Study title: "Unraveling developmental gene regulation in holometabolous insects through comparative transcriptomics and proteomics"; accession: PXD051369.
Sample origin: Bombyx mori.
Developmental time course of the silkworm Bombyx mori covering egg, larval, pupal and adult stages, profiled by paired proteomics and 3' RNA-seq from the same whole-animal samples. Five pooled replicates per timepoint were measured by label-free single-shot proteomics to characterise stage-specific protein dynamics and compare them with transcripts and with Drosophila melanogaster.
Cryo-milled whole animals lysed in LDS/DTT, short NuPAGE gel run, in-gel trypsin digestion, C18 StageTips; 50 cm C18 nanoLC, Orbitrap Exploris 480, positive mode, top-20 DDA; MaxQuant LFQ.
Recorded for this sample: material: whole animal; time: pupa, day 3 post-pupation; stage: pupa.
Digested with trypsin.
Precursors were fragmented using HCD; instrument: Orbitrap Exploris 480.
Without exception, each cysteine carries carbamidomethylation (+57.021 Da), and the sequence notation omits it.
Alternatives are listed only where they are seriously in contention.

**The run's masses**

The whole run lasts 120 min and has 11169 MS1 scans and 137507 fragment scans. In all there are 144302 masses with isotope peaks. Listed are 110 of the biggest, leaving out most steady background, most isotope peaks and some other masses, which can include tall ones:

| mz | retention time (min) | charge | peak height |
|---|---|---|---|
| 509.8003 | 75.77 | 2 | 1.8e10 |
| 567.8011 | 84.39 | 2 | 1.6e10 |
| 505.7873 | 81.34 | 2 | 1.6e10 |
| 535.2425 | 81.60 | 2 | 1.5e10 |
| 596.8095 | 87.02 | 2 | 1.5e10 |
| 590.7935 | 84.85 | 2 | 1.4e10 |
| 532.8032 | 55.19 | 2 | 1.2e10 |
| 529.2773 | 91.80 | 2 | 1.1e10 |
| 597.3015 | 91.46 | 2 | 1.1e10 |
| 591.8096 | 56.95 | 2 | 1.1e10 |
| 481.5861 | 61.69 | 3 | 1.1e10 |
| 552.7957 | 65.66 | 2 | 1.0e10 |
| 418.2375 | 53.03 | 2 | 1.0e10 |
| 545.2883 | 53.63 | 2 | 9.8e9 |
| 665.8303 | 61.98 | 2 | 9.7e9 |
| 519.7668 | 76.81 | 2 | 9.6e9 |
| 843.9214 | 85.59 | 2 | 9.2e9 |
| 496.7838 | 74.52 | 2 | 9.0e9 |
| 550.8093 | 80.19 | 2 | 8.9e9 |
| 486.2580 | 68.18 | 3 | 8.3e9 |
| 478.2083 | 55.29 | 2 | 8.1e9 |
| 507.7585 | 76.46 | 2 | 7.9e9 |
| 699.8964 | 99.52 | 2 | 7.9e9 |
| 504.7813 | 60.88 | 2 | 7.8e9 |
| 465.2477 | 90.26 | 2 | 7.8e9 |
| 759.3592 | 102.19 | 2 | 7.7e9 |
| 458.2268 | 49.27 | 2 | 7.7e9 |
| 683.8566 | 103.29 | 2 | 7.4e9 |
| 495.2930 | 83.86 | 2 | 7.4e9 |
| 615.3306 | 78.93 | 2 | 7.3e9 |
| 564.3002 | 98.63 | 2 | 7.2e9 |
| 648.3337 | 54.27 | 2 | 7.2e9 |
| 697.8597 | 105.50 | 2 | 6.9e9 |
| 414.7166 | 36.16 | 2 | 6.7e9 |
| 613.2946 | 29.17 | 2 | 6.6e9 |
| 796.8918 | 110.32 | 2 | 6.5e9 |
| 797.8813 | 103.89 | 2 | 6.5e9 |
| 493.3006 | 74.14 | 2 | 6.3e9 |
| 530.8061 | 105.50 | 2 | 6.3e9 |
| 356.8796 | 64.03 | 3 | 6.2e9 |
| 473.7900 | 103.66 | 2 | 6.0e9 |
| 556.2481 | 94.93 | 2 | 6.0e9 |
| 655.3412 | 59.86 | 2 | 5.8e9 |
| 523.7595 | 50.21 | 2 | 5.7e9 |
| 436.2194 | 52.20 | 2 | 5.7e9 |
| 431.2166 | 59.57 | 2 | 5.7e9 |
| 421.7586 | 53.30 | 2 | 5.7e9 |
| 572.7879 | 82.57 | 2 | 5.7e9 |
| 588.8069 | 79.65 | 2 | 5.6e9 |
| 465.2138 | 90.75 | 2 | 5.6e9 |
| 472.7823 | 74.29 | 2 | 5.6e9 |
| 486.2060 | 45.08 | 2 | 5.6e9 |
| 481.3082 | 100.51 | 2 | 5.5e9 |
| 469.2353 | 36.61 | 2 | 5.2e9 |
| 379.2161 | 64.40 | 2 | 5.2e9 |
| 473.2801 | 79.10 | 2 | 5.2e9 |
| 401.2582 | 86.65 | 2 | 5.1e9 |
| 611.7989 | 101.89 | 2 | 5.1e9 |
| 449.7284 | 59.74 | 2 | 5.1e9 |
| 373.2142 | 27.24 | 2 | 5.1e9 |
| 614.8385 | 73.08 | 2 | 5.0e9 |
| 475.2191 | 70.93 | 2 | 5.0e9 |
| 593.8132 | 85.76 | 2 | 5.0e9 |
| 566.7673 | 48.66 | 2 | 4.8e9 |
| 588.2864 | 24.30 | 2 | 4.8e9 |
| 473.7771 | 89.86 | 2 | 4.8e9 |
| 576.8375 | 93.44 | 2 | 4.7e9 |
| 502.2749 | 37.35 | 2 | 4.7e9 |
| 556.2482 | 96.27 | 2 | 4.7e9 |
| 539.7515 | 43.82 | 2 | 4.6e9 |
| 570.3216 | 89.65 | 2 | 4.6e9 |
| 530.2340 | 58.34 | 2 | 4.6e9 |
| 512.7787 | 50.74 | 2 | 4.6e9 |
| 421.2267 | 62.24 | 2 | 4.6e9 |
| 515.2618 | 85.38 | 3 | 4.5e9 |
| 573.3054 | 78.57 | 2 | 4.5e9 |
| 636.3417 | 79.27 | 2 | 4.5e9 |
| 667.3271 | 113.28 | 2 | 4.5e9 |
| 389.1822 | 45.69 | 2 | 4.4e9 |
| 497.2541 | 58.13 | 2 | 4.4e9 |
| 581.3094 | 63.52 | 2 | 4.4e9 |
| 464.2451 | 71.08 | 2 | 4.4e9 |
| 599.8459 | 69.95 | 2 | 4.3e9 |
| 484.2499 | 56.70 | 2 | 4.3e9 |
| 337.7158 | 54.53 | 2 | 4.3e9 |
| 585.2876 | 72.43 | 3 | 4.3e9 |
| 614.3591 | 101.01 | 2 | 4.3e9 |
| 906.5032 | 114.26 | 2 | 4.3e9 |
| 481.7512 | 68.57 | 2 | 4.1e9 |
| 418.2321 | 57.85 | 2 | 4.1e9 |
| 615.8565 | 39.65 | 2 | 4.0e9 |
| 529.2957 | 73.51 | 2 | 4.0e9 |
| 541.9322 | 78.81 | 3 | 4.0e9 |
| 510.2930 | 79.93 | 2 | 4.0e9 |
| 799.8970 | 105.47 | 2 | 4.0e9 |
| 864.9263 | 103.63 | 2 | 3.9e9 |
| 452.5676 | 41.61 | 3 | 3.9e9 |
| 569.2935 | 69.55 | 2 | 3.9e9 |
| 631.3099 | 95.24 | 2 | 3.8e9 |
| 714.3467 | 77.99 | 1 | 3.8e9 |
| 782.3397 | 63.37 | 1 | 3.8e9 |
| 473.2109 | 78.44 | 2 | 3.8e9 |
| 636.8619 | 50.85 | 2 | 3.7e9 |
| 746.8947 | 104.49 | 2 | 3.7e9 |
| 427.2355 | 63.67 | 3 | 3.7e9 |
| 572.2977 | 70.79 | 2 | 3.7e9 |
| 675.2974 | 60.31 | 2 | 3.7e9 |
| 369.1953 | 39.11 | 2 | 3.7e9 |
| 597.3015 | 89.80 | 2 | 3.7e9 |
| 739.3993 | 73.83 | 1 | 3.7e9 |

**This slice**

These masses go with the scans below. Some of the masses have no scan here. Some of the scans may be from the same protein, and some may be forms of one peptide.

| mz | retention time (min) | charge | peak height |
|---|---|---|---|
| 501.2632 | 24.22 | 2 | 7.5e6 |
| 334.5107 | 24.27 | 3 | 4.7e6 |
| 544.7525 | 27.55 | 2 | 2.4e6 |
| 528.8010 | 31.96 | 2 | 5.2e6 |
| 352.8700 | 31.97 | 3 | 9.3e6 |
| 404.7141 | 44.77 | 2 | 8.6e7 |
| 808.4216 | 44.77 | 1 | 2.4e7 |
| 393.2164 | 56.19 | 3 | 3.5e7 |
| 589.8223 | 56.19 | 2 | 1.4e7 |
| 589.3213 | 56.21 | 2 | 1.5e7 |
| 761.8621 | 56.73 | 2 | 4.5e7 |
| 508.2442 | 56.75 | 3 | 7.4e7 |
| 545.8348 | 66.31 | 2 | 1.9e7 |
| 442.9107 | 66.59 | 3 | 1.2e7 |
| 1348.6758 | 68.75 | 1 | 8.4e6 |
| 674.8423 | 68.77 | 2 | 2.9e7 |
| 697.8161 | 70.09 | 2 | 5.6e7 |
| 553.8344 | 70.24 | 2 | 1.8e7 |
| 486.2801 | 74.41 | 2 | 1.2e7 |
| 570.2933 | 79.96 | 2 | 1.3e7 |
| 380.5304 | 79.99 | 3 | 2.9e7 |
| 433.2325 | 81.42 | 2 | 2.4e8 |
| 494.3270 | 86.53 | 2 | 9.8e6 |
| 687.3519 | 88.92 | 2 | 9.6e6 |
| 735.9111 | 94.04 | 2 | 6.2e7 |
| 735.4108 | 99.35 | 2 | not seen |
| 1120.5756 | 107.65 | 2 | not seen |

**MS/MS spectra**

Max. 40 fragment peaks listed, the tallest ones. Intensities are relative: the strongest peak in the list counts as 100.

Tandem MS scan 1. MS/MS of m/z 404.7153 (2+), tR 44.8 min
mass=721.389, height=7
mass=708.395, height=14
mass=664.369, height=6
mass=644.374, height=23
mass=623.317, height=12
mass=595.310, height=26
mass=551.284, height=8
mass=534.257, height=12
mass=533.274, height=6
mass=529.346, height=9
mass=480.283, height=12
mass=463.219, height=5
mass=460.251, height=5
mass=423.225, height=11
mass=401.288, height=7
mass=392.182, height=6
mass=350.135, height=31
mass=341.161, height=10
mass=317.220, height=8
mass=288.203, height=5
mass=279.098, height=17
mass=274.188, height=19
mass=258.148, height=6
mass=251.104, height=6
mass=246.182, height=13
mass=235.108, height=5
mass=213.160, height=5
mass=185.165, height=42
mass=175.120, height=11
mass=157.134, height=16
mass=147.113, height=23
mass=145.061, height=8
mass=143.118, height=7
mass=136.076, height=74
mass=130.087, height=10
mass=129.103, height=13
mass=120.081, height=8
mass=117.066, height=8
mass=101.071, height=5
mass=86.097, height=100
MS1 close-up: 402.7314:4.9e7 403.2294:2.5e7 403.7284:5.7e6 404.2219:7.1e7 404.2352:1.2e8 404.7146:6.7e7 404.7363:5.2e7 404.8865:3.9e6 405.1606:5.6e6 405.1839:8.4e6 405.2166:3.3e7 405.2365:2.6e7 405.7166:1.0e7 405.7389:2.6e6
Top hit: SGLQFEK
Posterior probability: 99%
Source protein: Probable enoyl-CoA hydratase, mitochondrial (101745599, A0A8R2QYV5)
Identified fragments:
86.097 imm L/I
101.071 imm Q
117.066 a2
120.081 imm F
129.103 y1-H2O
130.087 y1-NH3
145.061 b2
147.113 y1
258.148 b3
423.225 y3
533.274 b5
534.257 y4-NH3
551.284 y4
664.369 y5
721.389 y6

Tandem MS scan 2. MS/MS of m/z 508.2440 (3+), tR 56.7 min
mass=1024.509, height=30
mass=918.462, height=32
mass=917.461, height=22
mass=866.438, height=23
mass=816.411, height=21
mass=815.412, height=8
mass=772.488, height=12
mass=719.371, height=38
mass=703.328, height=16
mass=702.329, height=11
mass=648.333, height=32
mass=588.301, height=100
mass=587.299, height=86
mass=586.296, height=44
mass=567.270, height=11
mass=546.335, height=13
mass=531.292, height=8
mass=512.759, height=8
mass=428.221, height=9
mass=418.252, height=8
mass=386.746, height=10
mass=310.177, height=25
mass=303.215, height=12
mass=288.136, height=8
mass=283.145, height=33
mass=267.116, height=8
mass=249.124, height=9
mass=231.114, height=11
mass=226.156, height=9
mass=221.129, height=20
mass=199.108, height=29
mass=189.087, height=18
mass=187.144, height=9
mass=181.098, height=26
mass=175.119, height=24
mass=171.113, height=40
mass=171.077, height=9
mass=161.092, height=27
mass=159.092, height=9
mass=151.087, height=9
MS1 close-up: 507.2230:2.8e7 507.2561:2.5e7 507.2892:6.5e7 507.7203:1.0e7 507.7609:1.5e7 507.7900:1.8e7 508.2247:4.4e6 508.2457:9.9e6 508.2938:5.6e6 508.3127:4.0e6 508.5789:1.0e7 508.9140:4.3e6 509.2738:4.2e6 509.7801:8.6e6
Top hit: STFYGTFATEDRK
Posterior probability: 98%
Source protein: Probable enoyl-CoA hydratase, mitochondrial (101745599, A0A8R2QYV5)
Identified fragments:
161.092 a2
171.077 b2-H2O
189.087 b2
303.215 y2
512.759 y9++
648.333 y5
719.371 y6
866.438 y7
1024.509 y9

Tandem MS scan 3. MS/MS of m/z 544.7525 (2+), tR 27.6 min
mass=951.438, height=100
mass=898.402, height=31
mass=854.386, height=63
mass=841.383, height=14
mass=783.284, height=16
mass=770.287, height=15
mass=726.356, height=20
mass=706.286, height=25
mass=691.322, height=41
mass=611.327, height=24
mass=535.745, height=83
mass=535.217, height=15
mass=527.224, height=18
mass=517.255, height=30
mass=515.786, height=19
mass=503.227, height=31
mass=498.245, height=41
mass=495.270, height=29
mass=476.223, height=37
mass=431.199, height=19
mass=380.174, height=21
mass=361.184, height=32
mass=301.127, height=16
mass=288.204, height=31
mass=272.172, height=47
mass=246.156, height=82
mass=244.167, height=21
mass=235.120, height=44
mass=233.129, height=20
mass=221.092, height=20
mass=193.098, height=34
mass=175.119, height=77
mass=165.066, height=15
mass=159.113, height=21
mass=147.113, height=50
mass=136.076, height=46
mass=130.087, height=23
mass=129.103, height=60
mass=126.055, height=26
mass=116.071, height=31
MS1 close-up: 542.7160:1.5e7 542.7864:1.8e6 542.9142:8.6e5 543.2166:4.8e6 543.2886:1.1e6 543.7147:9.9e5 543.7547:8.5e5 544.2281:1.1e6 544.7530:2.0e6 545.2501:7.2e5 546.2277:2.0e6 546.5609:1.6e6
Top hit: HPYCNEIR
Posterior probability: 99%
Source protein: Chorion peroxidase (A0A8R2QSE3)
Identified fragments:
136.076 imm Y
175.119 y1
235.120 b2
288.204 y2
380.174 b3-H2O
476.223 y7++
535.745 precursor-H2O++
691.322 y5
783.284 b6-H2O
854.386 y6
951.438 y7

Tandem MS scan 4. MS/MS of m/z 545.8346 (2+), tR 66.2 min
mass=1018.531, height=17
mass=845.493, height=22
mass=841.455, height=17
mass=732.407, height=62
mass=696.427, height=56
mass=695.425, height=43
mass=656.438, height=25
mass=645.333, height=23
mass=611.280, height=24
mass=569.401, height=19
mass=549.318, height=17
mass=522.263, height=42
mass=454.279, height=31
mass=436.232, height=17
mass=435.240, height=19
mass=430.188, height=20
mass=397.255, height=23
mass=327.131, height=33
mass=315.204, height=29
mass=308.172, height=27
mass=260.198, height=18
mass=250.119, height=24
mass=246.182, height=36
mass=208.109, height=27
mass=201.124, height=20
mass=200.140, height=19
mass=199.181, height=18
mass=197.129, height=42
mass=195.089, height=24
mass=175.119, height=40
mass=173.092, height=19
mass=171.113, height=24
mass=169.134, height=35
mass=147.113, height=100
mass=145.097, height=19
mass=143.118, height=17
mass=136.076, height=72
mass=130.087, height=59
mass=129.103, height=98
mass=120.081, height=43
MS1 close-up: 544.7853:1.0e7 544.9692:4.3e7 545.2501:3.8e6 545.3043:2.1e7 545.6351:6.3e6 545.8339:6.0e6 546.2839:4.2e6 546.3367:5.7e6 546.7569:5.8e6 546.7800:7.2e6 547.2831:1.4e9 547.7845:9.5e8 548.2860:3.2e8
Top hit: [Delta:H(2)C(2)]-IGTHSPLIVK
Posterior probability: 85%
Source protein: Probable enoyl-CoA hydratase, mitochondrial (101745599, A0A8R2QYV5)
Identified fragments:
129.103 y1-H2O
130.087 y1-NH3
147.113 y1
169.134 a2
197.129 b2
246.182 y2
397.255 y7++
435.240 b4
522.263 b5
569.401 y5
656.438 y6
732.407 b7
845.493 b8

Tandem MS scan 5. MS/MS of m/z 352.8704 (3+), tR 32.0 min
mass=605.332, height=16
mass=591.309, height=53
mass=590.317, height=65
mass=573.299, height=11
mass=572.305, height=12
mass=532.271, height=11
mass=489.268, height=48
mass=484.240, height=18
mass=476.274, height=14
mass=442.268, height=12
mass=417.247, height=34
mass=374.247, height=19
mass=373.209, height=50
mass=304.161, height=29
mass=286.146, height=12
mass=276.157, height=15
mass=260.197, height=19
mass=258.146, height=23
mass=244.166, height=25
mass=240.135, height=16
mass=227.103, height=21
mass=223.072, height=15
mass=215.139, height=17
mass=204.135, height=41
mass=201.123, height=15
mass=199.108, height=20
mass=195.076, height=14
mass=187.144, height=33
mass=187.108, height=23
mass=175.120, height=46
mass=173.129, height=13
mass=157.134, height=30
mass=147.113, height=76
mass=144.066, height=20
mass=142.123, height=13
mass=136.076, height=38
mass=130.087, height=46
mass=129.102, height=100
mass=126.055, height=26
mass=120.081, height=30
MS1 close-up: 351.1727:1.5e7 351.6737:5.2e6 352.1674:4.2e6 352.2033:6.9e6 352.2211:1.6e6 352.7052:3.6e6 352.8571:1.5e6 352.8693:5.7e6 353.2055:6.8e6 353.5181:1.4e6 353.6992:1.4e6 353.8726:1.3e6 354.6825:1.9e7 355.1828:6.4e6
Top hit: IKELAEPEK
Posterior probability: 99%
Source protein: isopentenyl-diphosphate Delta-isomerase (693105, A0A8R1XCJ8)
Identified fragments:
129.102 y1-H2O
130.087 y1-NH3
147.113 y1
187.108 y3++
258.146 y2-H2O
276.157 y2
373.209 y3
442.268 int KELA
484.240 y4-H2O

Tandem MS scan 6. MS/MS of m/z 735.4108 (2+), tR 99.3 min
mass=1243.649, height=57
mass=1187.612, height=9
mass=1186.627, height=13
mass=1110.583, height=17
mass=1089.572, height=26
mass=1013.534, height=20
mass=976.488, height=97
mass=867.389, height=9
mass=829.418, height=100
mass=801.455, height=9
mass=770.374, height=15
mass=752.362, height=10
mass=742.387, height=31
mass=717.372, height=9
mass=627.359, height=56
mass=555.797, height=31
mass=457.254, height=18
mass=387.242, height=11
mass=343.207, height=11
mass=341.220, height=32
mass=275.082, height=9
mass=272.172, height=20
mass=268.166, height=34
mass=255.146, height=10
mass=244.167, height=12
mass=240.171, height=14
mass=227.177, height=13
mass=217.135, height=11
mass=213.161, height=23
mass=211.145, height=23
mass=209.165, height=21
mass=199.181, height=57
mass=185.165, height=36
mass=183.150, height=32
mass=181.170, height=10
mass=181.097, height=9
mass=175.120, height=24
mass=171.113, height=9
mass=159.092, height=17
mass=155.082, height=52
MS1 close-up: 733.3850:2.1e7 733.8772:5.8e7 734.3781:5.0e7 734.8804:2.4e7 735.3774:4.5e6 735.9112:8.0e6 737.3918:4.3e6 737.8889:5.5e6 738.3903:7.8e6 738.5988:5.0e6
Top hit: LIGPLFSDGINAPR
Posterior probability: 99%
Source protein: Chorion peroxidase (A0A8R2QSE3)
Identified fragments:
155.082 int GP
171.113 int IG
175.120 y1
183.150 int PL-CO
199.181 a2
209.165 b2-H2O
211.145 int PL
227.177 b2
255.146 y2-NH3
268.166 int IGP
272.172 y2
343.207 y3
457.254 y4
627.359 y6
742.387 y7
829.418 y8
976.488 y9
1089.572 y10
1110.583 b11-NH3
1186.627 y11
1243.649 y12

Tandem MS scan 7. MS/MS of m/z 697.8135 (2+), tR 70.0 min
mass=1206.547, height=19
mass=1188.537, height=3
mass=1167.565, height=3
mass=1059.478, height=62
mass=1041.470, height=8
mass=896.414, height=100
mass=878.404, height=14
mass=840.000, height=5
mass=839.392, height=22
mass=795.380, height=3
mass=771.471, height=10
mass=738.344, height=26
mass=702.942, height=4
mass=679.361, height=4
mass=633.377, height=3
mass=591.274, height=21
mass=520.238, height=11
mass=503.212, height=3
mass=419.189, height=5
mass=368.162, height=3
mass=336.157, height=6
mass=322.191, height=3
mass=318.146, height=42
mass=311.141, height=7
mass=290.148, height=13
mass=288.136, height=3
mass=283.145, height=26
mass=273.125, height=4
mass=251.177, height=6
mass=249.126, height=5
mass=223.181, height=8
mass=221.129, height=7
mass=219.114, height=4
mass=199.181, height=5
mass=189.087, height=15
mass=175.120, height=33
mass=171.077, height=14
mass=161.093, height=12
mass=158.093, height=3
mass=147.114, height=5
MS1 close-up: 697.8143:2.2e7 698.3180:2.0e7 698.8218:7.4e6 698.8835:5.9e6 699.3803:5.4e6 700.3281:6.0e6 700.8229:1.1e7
Against scan 2, this peptide measures about 128.10 Da lighter. Recurring here: scan 2's b2. Shifted by that mass: that scan's y2 to 175.120 (y1 here), y5 to 520.238 (y4 here), y6 to 591.274 (y5 here), y7 to 738.344 (y6 here), y9 to 896.414 (y8 here).
Top hit: STFYGTFATEDR
Posterior probability: 99%
Source protein: Probable enoyl-CoA hydratase, mitochondrial (101745599, A0A8R2QYV5)
Identified fragments:
158.093 y1-NH3
161.093 a2
171.077 b2-H2O
175.120 y1
189.087 b2
219.114 int FA
221.129 int TF-CO
249.126 int TF
283.145 int FY-CO
290.148 y2
311.141 int FY
318.146 b3-H2O
336.157 b3
368.162 int FYG
419.189 y3
503.212 y4-NH3
520.238 y4
591.274 y5
738.344 y6
839.392 y7
878.404 y8-H2O
896.414 y8
1041.470 y9-H2O
1059.478 y9
1188.537 y10-H2O
1206.547 y10

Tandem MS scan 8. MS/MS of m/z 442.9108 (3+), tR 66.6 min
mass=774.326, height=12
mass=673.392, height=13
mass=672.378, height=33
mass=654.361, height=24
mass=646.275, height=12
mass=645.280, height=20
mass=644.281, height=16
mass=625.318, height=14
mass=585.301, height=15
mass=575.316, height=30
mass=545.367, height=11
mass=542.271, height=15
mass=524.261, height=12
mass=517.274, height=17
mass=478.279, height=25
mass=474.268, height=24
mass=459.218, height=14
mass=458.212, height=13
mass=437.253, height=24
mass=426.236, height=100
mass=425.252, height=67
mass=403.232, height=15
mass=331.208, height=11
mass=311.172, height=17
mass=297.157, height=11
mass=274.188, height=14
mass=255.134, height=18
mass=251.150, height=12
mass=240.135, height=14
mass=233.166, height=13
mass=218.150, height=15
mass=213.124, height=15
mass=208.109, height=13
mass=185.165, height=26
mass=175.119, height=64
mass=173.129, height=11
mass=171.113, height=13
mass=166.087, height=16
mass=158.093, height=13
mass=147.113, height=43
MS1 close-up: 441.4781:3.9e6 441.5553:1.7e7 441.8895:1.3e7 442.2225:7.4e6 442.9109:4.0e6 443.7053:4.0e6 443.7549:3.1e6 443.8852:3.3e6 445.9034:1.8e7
Top hit: FGHSLLPTAVER
Posterior probability: 99%
Source protein: Chorion peroxidase (A0A8R2QSE3)
Identified fragments:
158.093 y1-NH3
175.119 y1
403.232 y3
474.268 y4
524.261 b5-H2O
542.271 b5
575.316 y5
654.361 y6-H2O
672.378 y6

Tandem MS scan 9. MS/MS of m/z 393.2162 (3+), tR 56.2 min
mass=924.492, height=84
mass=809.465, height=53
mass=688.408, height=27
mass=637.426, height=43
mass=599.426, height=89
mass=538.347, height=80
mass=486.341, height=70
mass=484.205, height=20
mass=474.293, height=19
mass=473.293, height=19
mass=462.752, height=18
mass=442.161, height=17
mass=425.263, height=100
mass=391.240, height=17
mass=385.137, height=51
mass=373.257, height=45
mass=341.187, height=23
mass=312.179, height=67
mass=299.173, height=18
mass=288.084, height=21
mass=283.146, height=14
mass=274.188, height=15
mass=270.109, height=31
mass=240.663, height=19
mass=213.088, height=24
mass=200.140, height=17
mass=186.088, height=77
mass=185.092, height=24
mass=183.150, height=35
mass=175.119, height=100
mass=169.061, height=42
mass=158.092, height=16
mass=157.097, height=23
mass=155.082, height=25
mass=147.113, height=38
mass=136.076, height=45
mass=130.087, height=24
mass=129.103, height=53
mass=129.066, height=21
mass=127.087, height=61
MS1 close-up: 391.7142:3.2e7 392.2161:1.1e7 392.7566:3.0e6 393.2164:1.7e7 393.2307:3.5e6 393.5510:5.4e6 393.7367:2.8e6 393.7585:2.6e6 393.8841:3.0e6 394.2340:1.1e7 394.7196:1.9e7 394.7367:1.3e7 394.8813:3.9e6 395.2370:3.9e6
Top hit: VGPDGDVLLHR
Posterior probability: 99%
Source protein: isopentenyl-diphosphate Delta-isomerase (693105, A0A8R1XCJ8)
Identified fragments:
127.087 int GP-CO
129.103 a2
155.082 int GP
157.097 b2
158.092 y1-NH3
175.119 y1
185.092 int PD-CO
213.088 int PD
270.109 int GPD
288.084 int DGD
312.179 y2
341.187 y9+++
385.137 int PDGD
425.263 y3
462.752 y8++
484.205 int PDGDV
538.347 y4
809.465 y7
924.492 y8

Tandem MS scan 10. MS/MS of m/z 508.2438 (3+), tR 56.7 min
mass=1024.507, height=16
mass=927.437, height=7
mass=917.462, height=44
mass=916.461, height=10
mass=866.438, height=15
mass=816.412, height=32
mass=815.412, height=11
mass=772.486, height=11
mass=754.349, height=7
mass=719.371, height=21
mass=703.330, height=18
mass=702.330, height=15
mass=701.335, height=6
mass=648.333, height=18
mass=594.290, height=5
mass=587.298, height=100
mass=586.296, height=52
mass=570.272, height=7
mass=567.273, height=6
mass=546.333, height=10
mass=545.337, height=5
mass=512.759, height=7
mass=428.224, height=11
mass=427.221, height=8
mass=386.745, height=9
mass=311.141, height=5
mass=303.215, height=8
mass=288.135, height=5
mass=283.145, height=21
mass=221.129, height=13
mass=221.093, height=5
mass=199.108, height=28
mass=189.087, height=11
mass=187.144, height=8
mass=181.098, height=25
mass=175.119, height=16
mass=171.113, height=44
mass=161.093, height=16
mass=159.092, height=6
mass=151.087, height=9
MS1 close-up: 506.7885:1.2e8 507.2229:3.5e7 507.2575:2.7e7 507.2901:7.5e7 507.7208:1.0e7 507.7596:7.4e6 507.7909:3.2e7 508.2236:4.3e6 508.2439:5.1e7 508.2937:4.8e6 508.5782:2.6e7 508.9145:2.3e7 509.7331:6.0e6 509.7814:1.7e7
The same precursor as scan 2 and at about the same time. The peaks in common include that scan's b2, y2, y5, y6, y7, y9 and y9++.
Top hit: STFYGTFATEDRK
Posterior probability: 99%
Source protein: Probable enoyl-CoA hydratase, mitochondrial (101745599, A0A8R2QYV5)
Identified fragments:
161.093 a2
189.087 b2
303.215 y2
512.759 y9++
594.290 y10++
648.333 y5
719.371 y6
866.438 y7
1024.507 y9

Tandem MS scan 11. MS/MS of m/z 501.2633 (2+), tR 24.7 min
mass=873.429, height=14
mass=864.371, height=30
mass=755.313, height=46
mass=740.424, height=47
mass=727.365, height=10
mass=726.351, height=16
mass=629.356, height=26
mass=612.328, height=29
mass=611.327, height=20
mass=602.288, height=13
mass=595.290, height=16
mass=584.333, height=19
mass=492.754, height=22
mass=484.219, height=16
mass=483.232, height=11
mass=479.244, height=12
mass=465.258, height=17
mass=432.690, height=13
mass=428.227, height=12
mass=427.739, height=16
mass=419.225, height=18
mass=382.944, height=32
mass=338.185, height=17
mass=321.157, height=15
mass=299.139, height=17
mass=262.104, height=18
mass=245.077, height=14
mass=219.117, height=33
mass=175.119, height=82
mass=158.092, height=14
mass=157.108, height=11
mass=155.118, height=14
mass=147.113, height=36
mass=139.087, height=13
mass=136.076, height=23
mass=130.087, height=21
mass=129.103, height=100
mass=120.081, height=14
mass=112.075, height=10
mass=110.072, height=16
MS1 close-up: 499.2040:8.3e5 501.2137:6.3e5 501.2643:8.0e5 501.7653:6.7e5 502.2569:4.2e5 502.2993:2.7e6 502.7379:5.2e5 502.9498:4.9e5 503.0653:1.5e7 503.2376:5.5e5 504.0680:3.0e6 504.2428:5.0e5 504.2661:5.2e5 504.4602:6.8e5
Top hit: RPPNFKNE
Posterior probability: 95%
Source protein: Probable enoyl-CoA hydratase, mitochondrial (101745599, A0A8R2QYV5)
Identified fragments:
120.081 imm F
245.077 y2-NH3
262.104 y2
419.225 b7-NH3++
427.739 b7++
465.258 b4
492.754 precursor-NH3++
584.333 a5
612.328 b5
740.424 b6

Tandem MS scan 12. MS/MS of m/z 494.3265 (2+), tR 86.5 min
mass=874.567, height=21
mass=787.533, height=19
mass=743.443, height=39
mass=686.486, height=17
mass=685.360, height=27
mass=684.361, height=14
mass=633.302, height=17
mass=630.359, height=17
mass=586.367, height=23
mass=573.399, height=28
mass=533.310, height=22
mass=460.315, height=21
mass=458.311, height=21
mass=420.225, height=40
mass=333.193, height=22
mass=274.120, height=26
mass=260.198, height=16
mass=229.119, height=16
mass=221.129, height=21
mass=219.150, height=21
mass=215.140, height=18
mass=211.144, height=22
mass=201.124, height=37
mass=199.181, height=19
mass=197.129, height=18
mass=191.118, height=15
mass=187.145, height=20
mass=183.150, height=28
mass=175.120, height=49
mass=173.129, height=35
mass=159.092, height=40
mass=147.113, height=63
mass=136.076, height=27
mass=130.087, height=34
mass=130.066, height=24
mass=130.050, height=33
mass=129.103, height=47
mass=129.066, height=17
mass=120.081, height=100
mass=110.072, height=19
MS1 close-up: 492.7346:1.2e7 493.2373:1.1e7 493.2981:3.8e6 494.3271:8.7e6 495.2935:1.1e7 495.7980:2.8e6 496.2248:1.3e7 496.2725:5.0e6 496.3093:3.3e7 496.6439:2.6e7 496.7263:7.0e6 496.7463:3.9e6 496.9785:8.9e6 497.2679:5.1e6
Top hit: LSTLITVIK
Posterior probability: 99%
Source protein: Nucleolar complex protein 2 homolog (A0A8R2AW89)
Identified fragments:
129.103 y1-H2O
130.087 y1-NH3
147.113 y1
173.129 a2
201.124 b2
260.198 y2
460.315 y4
573.399 y5
686.486 y6
787.533 y7
874.567 y8

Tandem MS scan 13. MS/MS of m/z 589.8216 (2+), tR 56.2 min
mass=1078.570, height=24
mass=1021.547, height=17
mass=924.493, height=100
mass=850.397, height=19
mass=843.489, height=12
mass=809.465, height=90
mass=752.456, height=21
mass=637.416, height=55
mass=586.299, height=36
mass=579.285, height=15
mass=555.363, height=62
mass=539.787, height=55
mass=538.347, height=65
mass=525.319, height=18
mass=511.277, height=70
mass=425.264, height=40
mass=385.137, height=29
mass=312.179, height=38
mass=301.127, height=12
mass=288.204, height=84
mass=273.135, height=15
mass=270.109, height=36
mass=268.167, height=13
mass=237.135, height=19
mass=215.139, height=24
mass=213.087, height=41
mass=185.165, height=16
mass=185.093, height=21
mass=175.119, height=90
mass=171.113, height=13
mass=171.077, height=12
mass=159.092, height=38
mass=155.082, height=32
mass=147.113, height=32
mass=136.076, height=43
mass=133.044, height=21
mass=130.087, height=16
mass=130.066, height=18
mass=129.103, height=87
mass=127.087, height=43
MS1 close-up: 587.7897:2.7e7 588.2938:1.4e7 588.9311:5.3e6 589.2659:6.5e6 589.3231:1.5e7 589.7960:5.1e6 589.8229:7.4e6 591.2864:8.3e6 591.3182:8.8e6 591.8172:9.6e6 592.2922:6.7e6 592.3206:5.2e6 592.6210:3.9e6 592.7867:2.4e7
Top hit: VGPDGDVLLHR with an M+1 precursor
Posterior probability: 99%
Source protein: isopentenyl-diphosphate Delta-isomerase (693105, A0A8R1XCJ8)
Identified fragments:
127.087 int GP-CO
129.103 a2
155.082 int GP
175.119 y1
185.093 int PD-CO
213.087 int PD
270.109 int GPD
312.179 y2
385.137 int PDGD
425.264 y3
511.277 y9++
538.347 y4
539.787 y10++
637.416 y5
809.465 y7
924.493 y8
1021.547 y9
1078.570 y10

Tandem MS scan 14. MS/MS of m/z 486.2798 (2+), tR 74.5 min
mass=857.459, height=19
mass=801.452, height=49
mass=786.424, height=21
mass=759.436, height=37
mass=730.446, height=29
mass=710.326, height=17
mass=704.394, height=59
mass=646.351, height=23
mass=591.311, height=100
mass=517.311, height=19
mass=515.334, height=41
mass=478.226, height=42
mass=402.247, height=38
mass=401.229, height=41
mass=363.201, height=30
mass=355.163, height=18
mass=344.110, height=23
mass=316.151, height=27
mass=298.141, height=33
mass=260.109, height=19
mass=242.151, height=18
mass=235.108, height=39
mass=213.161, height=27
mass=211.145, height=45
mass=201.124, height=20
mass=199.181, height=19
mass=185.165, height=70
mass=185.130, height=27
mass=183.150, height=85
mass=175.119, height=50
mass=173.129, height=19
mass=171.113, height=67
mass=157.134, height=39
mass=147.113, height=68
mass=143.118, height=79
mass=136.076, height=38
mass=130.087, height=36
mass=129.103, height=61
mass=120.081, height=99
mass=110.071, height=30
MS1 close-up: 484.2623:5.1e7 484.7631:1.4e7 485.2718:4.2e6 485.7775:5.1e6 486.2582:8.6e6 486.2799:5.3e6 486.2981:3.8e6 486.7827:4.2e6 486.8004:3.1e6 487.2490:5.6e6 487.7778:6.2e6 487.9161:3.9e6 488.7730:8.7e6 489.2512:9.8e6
Top hit: GLPLIDTSR
Posterior probability: 98%
Source protein: Chorion peroxidase (A0A8R2QSE3)
Identified fragments:
143.118 a2
171.113 b2
175.119 y1
363.201 y3
401.229 y7++
478.226 y4
591.311 y5
704.394 y6
801.452 y7

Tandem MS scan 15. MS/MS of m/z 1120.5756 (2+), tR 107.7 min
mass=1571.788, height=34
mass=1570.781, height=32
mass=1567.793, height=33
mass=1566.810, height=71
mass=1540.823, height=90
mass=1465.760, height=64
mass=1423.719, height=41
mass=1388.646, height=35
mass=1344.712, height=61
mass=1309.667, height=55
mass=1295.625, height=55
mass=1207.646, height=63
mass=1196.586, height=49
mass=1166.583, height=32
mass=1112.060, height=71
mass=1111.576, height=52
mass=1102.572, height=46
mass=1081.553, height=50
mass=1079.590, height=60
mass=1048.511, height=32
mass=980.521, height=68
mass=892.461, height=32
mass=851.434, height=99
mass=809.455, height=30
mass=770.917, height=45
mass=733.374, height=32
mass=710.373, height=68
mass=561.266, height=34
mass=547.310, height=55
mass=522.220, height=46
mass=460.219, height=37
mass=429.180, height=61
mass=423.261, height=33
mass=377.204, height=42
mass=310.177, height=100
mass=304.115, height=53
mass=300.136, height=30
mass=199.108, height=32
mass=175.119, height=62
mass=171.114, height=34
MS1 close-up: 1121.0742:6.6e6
Top hit: TPFNTLTGVIDGNTVYGITEK
Posterior probability: 99%
Source protein: Chorion peroxidase (A0A8R2QSE3)
Identified fragments:
171.114 a2
199.108 b2
377.204 y3
460.219 b4
547.310 y5
561.266 b5
710.373 y6
733.374 y14++
1081.553 y10
1111.576 precursor-H2O++
1112.060 precursor-NH3++
1196.586 y11
1309.667 y12
1465.760 y14
1566.810 y15

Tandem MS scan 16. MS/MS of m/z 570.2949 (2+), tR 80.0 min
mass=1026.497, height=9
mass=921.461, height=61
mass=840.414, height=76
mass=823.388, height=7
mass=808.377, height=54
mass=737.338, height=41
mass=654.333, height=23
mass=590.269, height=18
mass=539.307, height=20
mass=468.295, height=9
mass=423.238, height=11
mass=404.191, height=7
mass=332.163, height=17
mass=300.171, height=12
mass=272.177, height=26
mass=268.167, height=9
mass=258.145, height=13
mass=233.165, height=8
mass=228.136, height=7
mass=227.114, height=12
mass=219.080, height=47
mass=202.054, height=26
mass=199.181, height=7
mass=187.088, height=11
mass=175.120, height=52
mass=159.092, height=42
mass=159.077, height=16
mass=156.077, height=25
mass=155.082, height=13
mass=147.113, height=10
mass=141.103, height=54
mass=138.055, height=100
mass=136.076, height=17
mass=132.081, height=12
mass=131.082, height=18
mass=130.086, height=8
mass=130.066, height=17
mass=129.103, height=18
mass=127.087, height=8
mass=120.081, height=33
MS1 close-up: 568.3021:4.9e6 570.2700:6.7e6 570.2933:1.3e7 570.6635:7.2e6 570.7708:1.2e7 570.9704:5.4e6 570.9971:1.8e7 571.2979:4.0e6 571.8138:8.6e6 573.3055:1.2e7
Top hit: LWWDNLHR
Posterior probability: 90%
Source protein: isopentenyl-diphosphate Delta-isomerase (693105, A0A8R1XCJ8)
Identified fragments:
159.092 imm W
175.120 y1
272.177 a2
300.171 b2
539.307 y4
654.333 y5
823.388 y6-NH3
840.414 y6
1026.497 y7
Probable co-eluting peptide: AM[Oxidation]LAFWNDR, 2+, precursor 570.27. Ions: b2 219.080, b3 332.163, y3 404.191, y4 590.269, y5 737.338, y6 808.377, y7 921.461

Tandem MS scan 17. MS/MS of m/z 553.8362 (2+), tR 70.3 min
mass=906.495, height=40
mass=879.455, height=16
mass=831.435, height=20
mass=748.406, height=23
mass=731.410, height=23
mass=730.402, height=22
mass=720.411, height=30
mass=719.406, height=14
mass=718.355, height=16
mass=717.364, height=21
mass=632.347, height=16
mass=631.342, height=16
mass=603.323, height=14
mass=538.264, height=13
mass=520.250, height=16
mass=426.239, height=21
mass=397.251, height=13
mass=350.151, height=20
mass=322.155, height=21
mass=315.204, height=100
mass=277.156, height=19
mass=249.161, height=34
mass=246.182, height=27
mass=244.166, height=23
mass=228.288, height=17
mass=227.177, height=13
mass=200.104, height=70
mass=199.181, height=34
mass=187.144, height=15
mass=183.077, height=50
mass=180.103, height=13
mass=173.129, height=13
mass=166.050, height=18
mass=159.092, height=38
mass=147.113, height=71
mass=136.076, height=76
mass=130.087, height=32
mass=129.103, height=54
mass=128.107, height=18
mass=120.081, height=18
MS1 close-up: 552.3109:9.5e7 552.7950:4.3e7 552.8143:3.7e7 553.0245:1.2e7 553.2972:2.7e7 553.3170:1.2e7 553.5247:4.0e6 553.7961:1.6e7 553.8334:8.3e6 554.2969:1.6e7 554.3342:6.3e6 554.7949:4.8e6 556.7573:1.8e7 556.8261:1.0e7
Compared with scan 4, this peptide measures about 16.00 Da heavier. Shared peaks include scan 4's y1, y2 and y7++. Shifted by that mass: that scan's b5 to 538.264, b7 to 748.406.
Top hit: [Acetyl]-IGTHSPLIVK
Posterior probability: 80%
Source protein: Probable enoyl-CoA hydratase, mitochondrial (101745599, A0A8R2QYV5), if the peptide is right
Identified fragments:
128.107 a1
129.103 y1-H2O
130.087 y1-NH3
147.113 y1
246.182 y2
397.251 y7++
520.250 b5-H2O
538.264 b5
720.411 a7
748.406 b7

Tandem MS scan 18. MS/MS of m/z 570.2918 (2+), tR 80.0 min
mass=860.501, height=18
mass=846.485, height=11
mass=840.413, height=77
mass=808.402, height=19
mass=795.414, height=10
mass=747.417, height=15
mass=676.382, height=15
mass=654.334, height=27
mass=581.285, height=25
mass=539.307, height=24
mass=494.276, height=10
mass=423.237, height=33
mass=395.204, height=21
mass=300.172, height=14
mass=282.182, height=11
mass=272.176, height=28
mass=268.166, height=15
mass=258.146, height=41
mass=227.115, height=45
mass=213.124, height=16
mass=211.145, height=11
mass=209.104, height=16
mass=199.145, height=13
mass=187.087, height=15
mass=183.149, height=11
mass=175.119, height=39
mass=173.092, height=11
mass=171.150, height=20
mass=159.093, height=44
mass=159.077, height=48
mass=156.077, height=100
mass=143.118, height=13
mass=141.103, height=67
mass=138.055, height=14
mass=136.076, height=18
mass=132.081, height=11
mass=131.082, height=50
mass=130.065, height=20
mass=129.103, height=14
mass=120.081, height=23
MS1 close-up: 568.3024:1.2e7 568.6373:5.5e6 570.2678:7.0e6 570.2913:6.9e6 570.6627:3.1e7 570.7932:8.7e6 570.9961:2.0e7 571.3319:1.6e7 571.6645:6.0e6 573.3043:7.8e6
Same precursor as scan 16 and at about the same time. The peaks in common include scan 16's b2, y1, y4, y5 and y6.
Top hit: LWWDNLHR
Posterior probability: 98%
Source protein: isopentenyl-diphosphate Delta-isomerase (693105, A0A8R1XCJ8)
Identified fragments:
159.093 imm W
175.119 y1
272.176 a2
300.172 b2
539.307 y4
654.334 y5
840.413 y6

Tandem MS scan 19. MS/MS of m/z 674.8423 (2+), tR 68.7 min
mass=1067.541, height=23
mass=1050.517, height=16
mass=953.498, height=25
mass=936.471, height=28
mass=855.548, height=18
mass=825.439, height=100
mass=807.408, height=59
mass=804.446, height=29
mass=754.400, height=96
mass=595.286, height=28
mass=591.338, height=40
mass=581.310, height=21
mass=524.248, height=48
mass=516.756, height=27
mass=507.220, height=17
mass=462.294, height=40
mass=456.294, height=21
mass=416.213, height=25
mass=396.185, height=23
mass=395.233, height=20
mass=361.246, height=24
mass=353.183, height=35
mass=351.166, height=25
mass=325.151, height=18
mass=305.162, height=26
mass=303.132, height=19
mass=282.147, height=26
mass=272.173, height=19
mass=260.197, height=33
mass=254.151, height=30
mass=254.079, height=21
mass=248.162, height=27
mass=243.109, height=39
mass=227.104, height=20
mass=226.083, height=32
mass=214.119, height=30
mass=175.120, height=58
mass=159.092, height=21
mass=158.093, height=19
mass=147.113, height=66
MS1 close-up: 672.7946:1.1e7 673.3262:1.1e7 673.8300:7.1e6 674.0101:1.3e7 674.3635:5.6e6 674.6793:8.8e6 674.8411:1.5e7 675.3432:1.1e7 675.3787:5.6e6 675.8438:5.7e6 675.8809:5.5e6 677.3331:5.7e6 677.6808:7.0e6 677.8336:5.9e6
Top hit: [Gln->pyro-Glu]-QAVNQAYETTLK
Posterior probability: 99%
Source protein: Probable enoyl-CoA hydratase, mitochondrial (101745599, A0A8R2QYV5)
Identified fragments:
147.113 y1
214.119 int VN
243.109 int NQ
254.151 a3
260.197 y2
282.147 b3
361.246 y3
396.185 b4
462.294 y4
507.220 b5-NH3
524.248 b5
591.338 y5
595.286 b6
754.400 y6
825.439 y7
936.471 y8-NH3
953.498 y8
1050.517 y9-NH3
1067.541 y9

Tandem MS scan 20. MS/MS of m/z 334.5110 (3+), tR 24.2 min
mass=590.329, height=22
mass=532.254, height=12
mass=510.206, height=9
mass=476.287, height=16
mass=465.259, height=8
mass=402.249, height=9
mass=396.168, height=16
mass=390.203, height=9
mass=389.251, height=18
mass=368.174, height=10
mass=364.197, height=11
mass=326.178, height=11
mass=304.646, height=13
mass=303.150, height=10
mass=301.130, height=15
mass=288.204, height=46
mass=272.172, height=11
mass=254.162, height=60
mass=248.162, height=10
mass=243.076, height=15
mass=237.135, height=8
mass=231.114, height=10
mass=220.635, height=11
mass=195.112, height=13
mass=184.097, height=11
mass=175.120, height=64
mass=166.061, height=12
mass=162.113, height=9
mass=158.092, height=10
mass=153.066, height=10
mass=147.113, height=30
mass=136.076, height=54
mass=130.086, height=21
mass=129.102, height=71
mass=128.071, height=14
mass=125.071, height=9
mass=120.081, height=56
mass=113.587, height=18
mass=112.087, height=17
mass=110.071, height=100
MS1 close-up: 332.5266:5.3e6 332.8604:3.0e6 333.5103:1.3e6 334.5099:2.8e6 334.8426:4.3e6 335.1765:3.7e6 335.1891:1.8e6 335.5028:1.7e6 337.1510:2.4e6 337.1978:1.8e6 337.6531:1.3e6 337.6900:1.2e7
Top hit: RPPNFKNE
Posterior probability: 85%
Source protein: Probable enoyl-CoA hydratase, mitochondrial (101745599, A0A8R2QYV5)
Identified fragments:
112.087 imm R-NH3
120.081 imm F
237.135 b2-NH3
254.162 b2
390.203 y3
465.259 b4

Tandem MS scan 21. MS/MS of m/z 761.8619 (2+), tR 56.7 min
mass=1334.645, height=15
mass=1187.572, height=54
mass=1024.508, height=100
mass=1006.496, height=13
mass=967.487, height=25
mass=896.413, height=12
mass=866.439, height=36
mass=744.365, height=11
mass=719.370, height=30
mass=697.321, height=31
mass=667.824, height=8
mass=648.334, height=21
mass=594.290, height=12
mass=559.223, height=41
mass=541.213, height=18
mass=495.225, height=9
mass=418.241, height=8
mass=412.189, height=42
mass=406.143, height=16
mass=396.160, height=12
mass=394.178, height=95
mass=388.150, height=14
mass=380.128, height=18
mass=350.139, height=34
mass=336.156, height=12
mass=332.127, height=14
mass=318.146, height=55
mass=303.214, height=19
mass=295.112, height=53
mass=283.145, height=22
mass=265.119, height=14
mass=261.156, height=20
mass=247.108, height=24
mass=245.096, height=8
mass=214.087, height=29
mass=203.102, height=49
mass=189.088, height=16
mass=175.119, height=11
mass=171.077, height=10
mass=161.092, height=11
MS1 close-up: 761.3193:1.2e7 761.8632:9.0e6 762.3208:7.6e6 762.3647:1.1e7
The same neutral mass as scan 10, at another charge and at about the same time. Shared peaks include that scan's b2, y2, y5, y6, y7, y9 and y10++.
Top hit: STFYGTFATEDRK
Posterior probability: 99%
Source protein: Probable enoyl-CoA hydratase, mitochondrial (101745599, A0A8R2QYV5)
Identified fragments:
161.092 a2
171.077 b2-H2O
189.088 b2
303.214 y2
318.146 b3-H2O
336.156 b3
394.178 int TFY-H2O
412.189 int TFY
418.241 y3
594.290 y10++
648.334 y5
667.824 y11++
719.370 y6
866.439 y7
967.487 y8
1006.496 y9-H2O
1024.508 y9
1187.572 y10
1334.645 y11

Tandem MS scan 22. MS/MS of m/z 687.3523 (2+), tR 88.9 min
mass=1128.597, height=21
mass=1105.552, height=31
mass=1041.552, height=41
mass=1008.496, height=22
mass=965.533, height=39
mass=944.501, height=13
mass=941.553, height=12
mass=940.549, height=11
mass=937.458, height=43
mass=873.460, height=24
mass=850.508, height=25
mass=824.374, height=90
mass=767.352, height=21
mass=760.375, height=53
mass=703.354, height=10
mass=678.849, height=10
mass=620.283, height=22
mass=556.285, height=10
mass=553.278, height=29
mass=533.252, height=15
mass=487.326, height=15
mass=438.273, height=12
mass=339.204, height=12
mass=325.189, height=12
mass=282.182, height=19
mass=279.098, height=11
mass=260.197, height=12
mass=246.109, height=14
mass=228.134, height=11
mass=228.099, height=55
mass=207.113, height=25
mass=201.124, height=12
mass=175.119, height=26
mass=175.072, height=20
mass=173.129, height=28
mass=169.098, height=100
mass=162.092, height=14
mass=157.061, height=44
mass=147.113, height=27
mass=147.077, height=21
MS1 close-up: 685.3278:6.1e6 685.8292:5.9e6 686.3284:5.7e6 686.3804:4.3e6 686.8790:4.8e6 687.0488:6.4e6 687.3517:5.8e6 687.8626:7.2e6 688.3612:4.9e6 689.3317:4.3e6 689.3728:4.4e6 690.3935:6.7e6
Top hit: SSAYDYSINLLK
Posterior probability: 99%
Source protein: Chorion peroxidase (A0A8R2QSE3)
Identified fragments:
147.077 a2
147.113 y1
157.061 b2-H2O
175.072 b2
228.099 b3-H2O
246.109 b3
260.197 y2
487.326 y4
556.285 y9-NH3++
850.508 y7
965.533 y8
1128.597 y9

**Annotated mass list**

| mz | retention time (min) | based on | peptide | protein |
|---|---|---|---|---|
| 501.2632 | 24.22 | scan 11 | RPPNFKNE | Probable enoyl-CoA hydratase, mitochondrial (A0A8R2QYV5) |
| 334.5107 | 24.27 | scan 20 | RPPNFKNE | Probable enoyl-CoA hydratase, mitochondrial (A0A8R2QYV5) |
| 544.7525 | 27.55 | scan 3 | HPYCNEIR | Chorion peroxidase (A0A8R2QSE3) |
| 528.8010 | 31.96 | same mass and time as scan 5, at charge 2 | IKELAEPEK | isopentenyl-diphosphate Delta-isomerase (A0A8R1XCJ8) |
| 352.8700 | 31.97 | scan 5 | IKELAEPEK | isopentenyl-diphosphate Delta-isomerase (A0A8R1XCJ8) |
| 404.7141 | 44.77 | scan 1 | SGLQFEK | Probable enoyl-CoA hydratase, mitochondrial (A0A8R2QYV5) |
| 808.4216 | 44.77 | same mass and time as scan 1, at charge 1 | SGLQFEK | Probable enoyl-CoA hydratase, mitochondrial (A0A8R2QYV5) |
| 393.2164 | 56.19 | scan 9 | VGPDGDVLLHR | isopentenyl-diphosphate Delta-isomerase (A0A8R1XCJ8) |
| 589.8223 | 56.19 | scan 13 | VGPDGDVLLHR with an M+1 precursor | isopentenyl-diphosphate Delta-isomerase (A0A8R1XCJ8) |
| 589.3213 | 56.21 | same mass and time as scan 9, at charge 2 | VGPDGDVLLHR | isopentenyl-diphosphate Delta-isomerase (A0A8R1XCJ8) |
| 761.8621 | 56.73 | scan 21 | STFYGTFATEDRK | Probable enoyl-CoA hydratase, mitochondrial (A0A8R2QYV5) |
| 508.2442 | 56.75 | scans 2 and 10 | STFYGTFATEDRK | Probable enoyl-CoA hydratase, mitochondrial (A0A8R2QYV5) |
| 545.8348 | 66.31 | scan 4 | [Delta:H(2)C(2)]-IGTHSPLIVK | Probable enoyl-CoA hydratase, mitochondrial (A0A8R2QYV5) |
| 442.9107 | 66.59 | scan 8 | FGHSLLPTAVER | Chorion peroxidase (A0A8R2QSE3) |
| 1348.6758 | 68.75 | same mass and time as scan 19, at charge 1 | [Gln->pyro-Glu]-QAVNQAYETTLK | Probable enoyl-CoA hydratase, mitochondrial (A0A8R2QYV5) |
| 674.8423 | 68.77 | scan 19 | [Gln->pyro-Glu]-QAVNQAYETTLK | Probable enoyl-CoA hydratase, mitochondrial (A0A8R2QYV5) |
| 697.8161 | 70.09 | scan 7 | STFYGTFATEDR | Probable enoyl-CoA hydratase, mitochondrial (A0A8R2QYV5) |
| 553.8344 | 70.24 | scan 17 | [Acetyl]-IGTHSPLIVK (uncertain) | Probable enoyl-CoA hydratase, mitochondrial (A0A8R2QYV5), if the peptide is right |
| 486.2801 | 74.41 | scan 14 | GLPLIDTSR | Chorion peroxidase (A0A8R2QSE3) |
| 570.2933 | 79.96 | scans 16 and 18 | LWWDNLHR | isopentenyl-diphosphate Delta-isomerase (A0A8R1XCJ8) |
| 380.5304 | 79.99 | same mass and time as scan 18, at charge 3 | LWWDNLHR | isopentenyl-diphosphate Delta-isomerase (A0A8R1XCJ8) |
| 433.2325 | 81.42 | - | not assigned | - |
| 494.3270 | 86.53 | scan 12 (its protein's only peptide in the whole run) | LSTLITVIK | Nucleolar complex protein 2 homolog (A0A8R2AW89) (rests on one peptide) |
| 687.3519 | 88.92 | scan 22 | SSAYDYSINLLK | Chorion peroxidase (A0A8R2QSE3) |
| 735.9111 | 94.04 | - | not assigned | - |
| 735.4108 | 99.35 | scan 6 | LIGPLFSDGINAPR | Chorion peroxidase (A0A8R2QSE3) |
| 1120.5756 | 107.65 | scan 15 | TPFNTLTGVIDGNTVYGITEK | Chorion peroxidase (A0A8R2QSE3) |

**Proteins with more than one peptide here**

- Scans 1, 2, 4, 7, 10, 11, 19, 20 and 21: 6 peptides of Probable enoyl-CoA hydratase, mitochondrial (101745599, A0A8R2QYV5). These scans cover residues 235-244, 248-279 and 289-296 of its 296 residues. Scan 17 may belong here too.
- Scans 3, 6, 8, 14, 15 and 22: 6 peptides of Chorion peroxidase (A0A8R2QSE3). These scans cover residues 40-51, 121-129, 175-188, 259-266, 301-321 and 478-489 of its 1492 residues.
- Scans 5, 9, 13, 16 and 18: 3 peptides of isopentenyl-diphosphate Delta-isomerase (693105, A0A8R1XCJ8). These scans cover residues 70-80 and 227-243 of its 251 residues.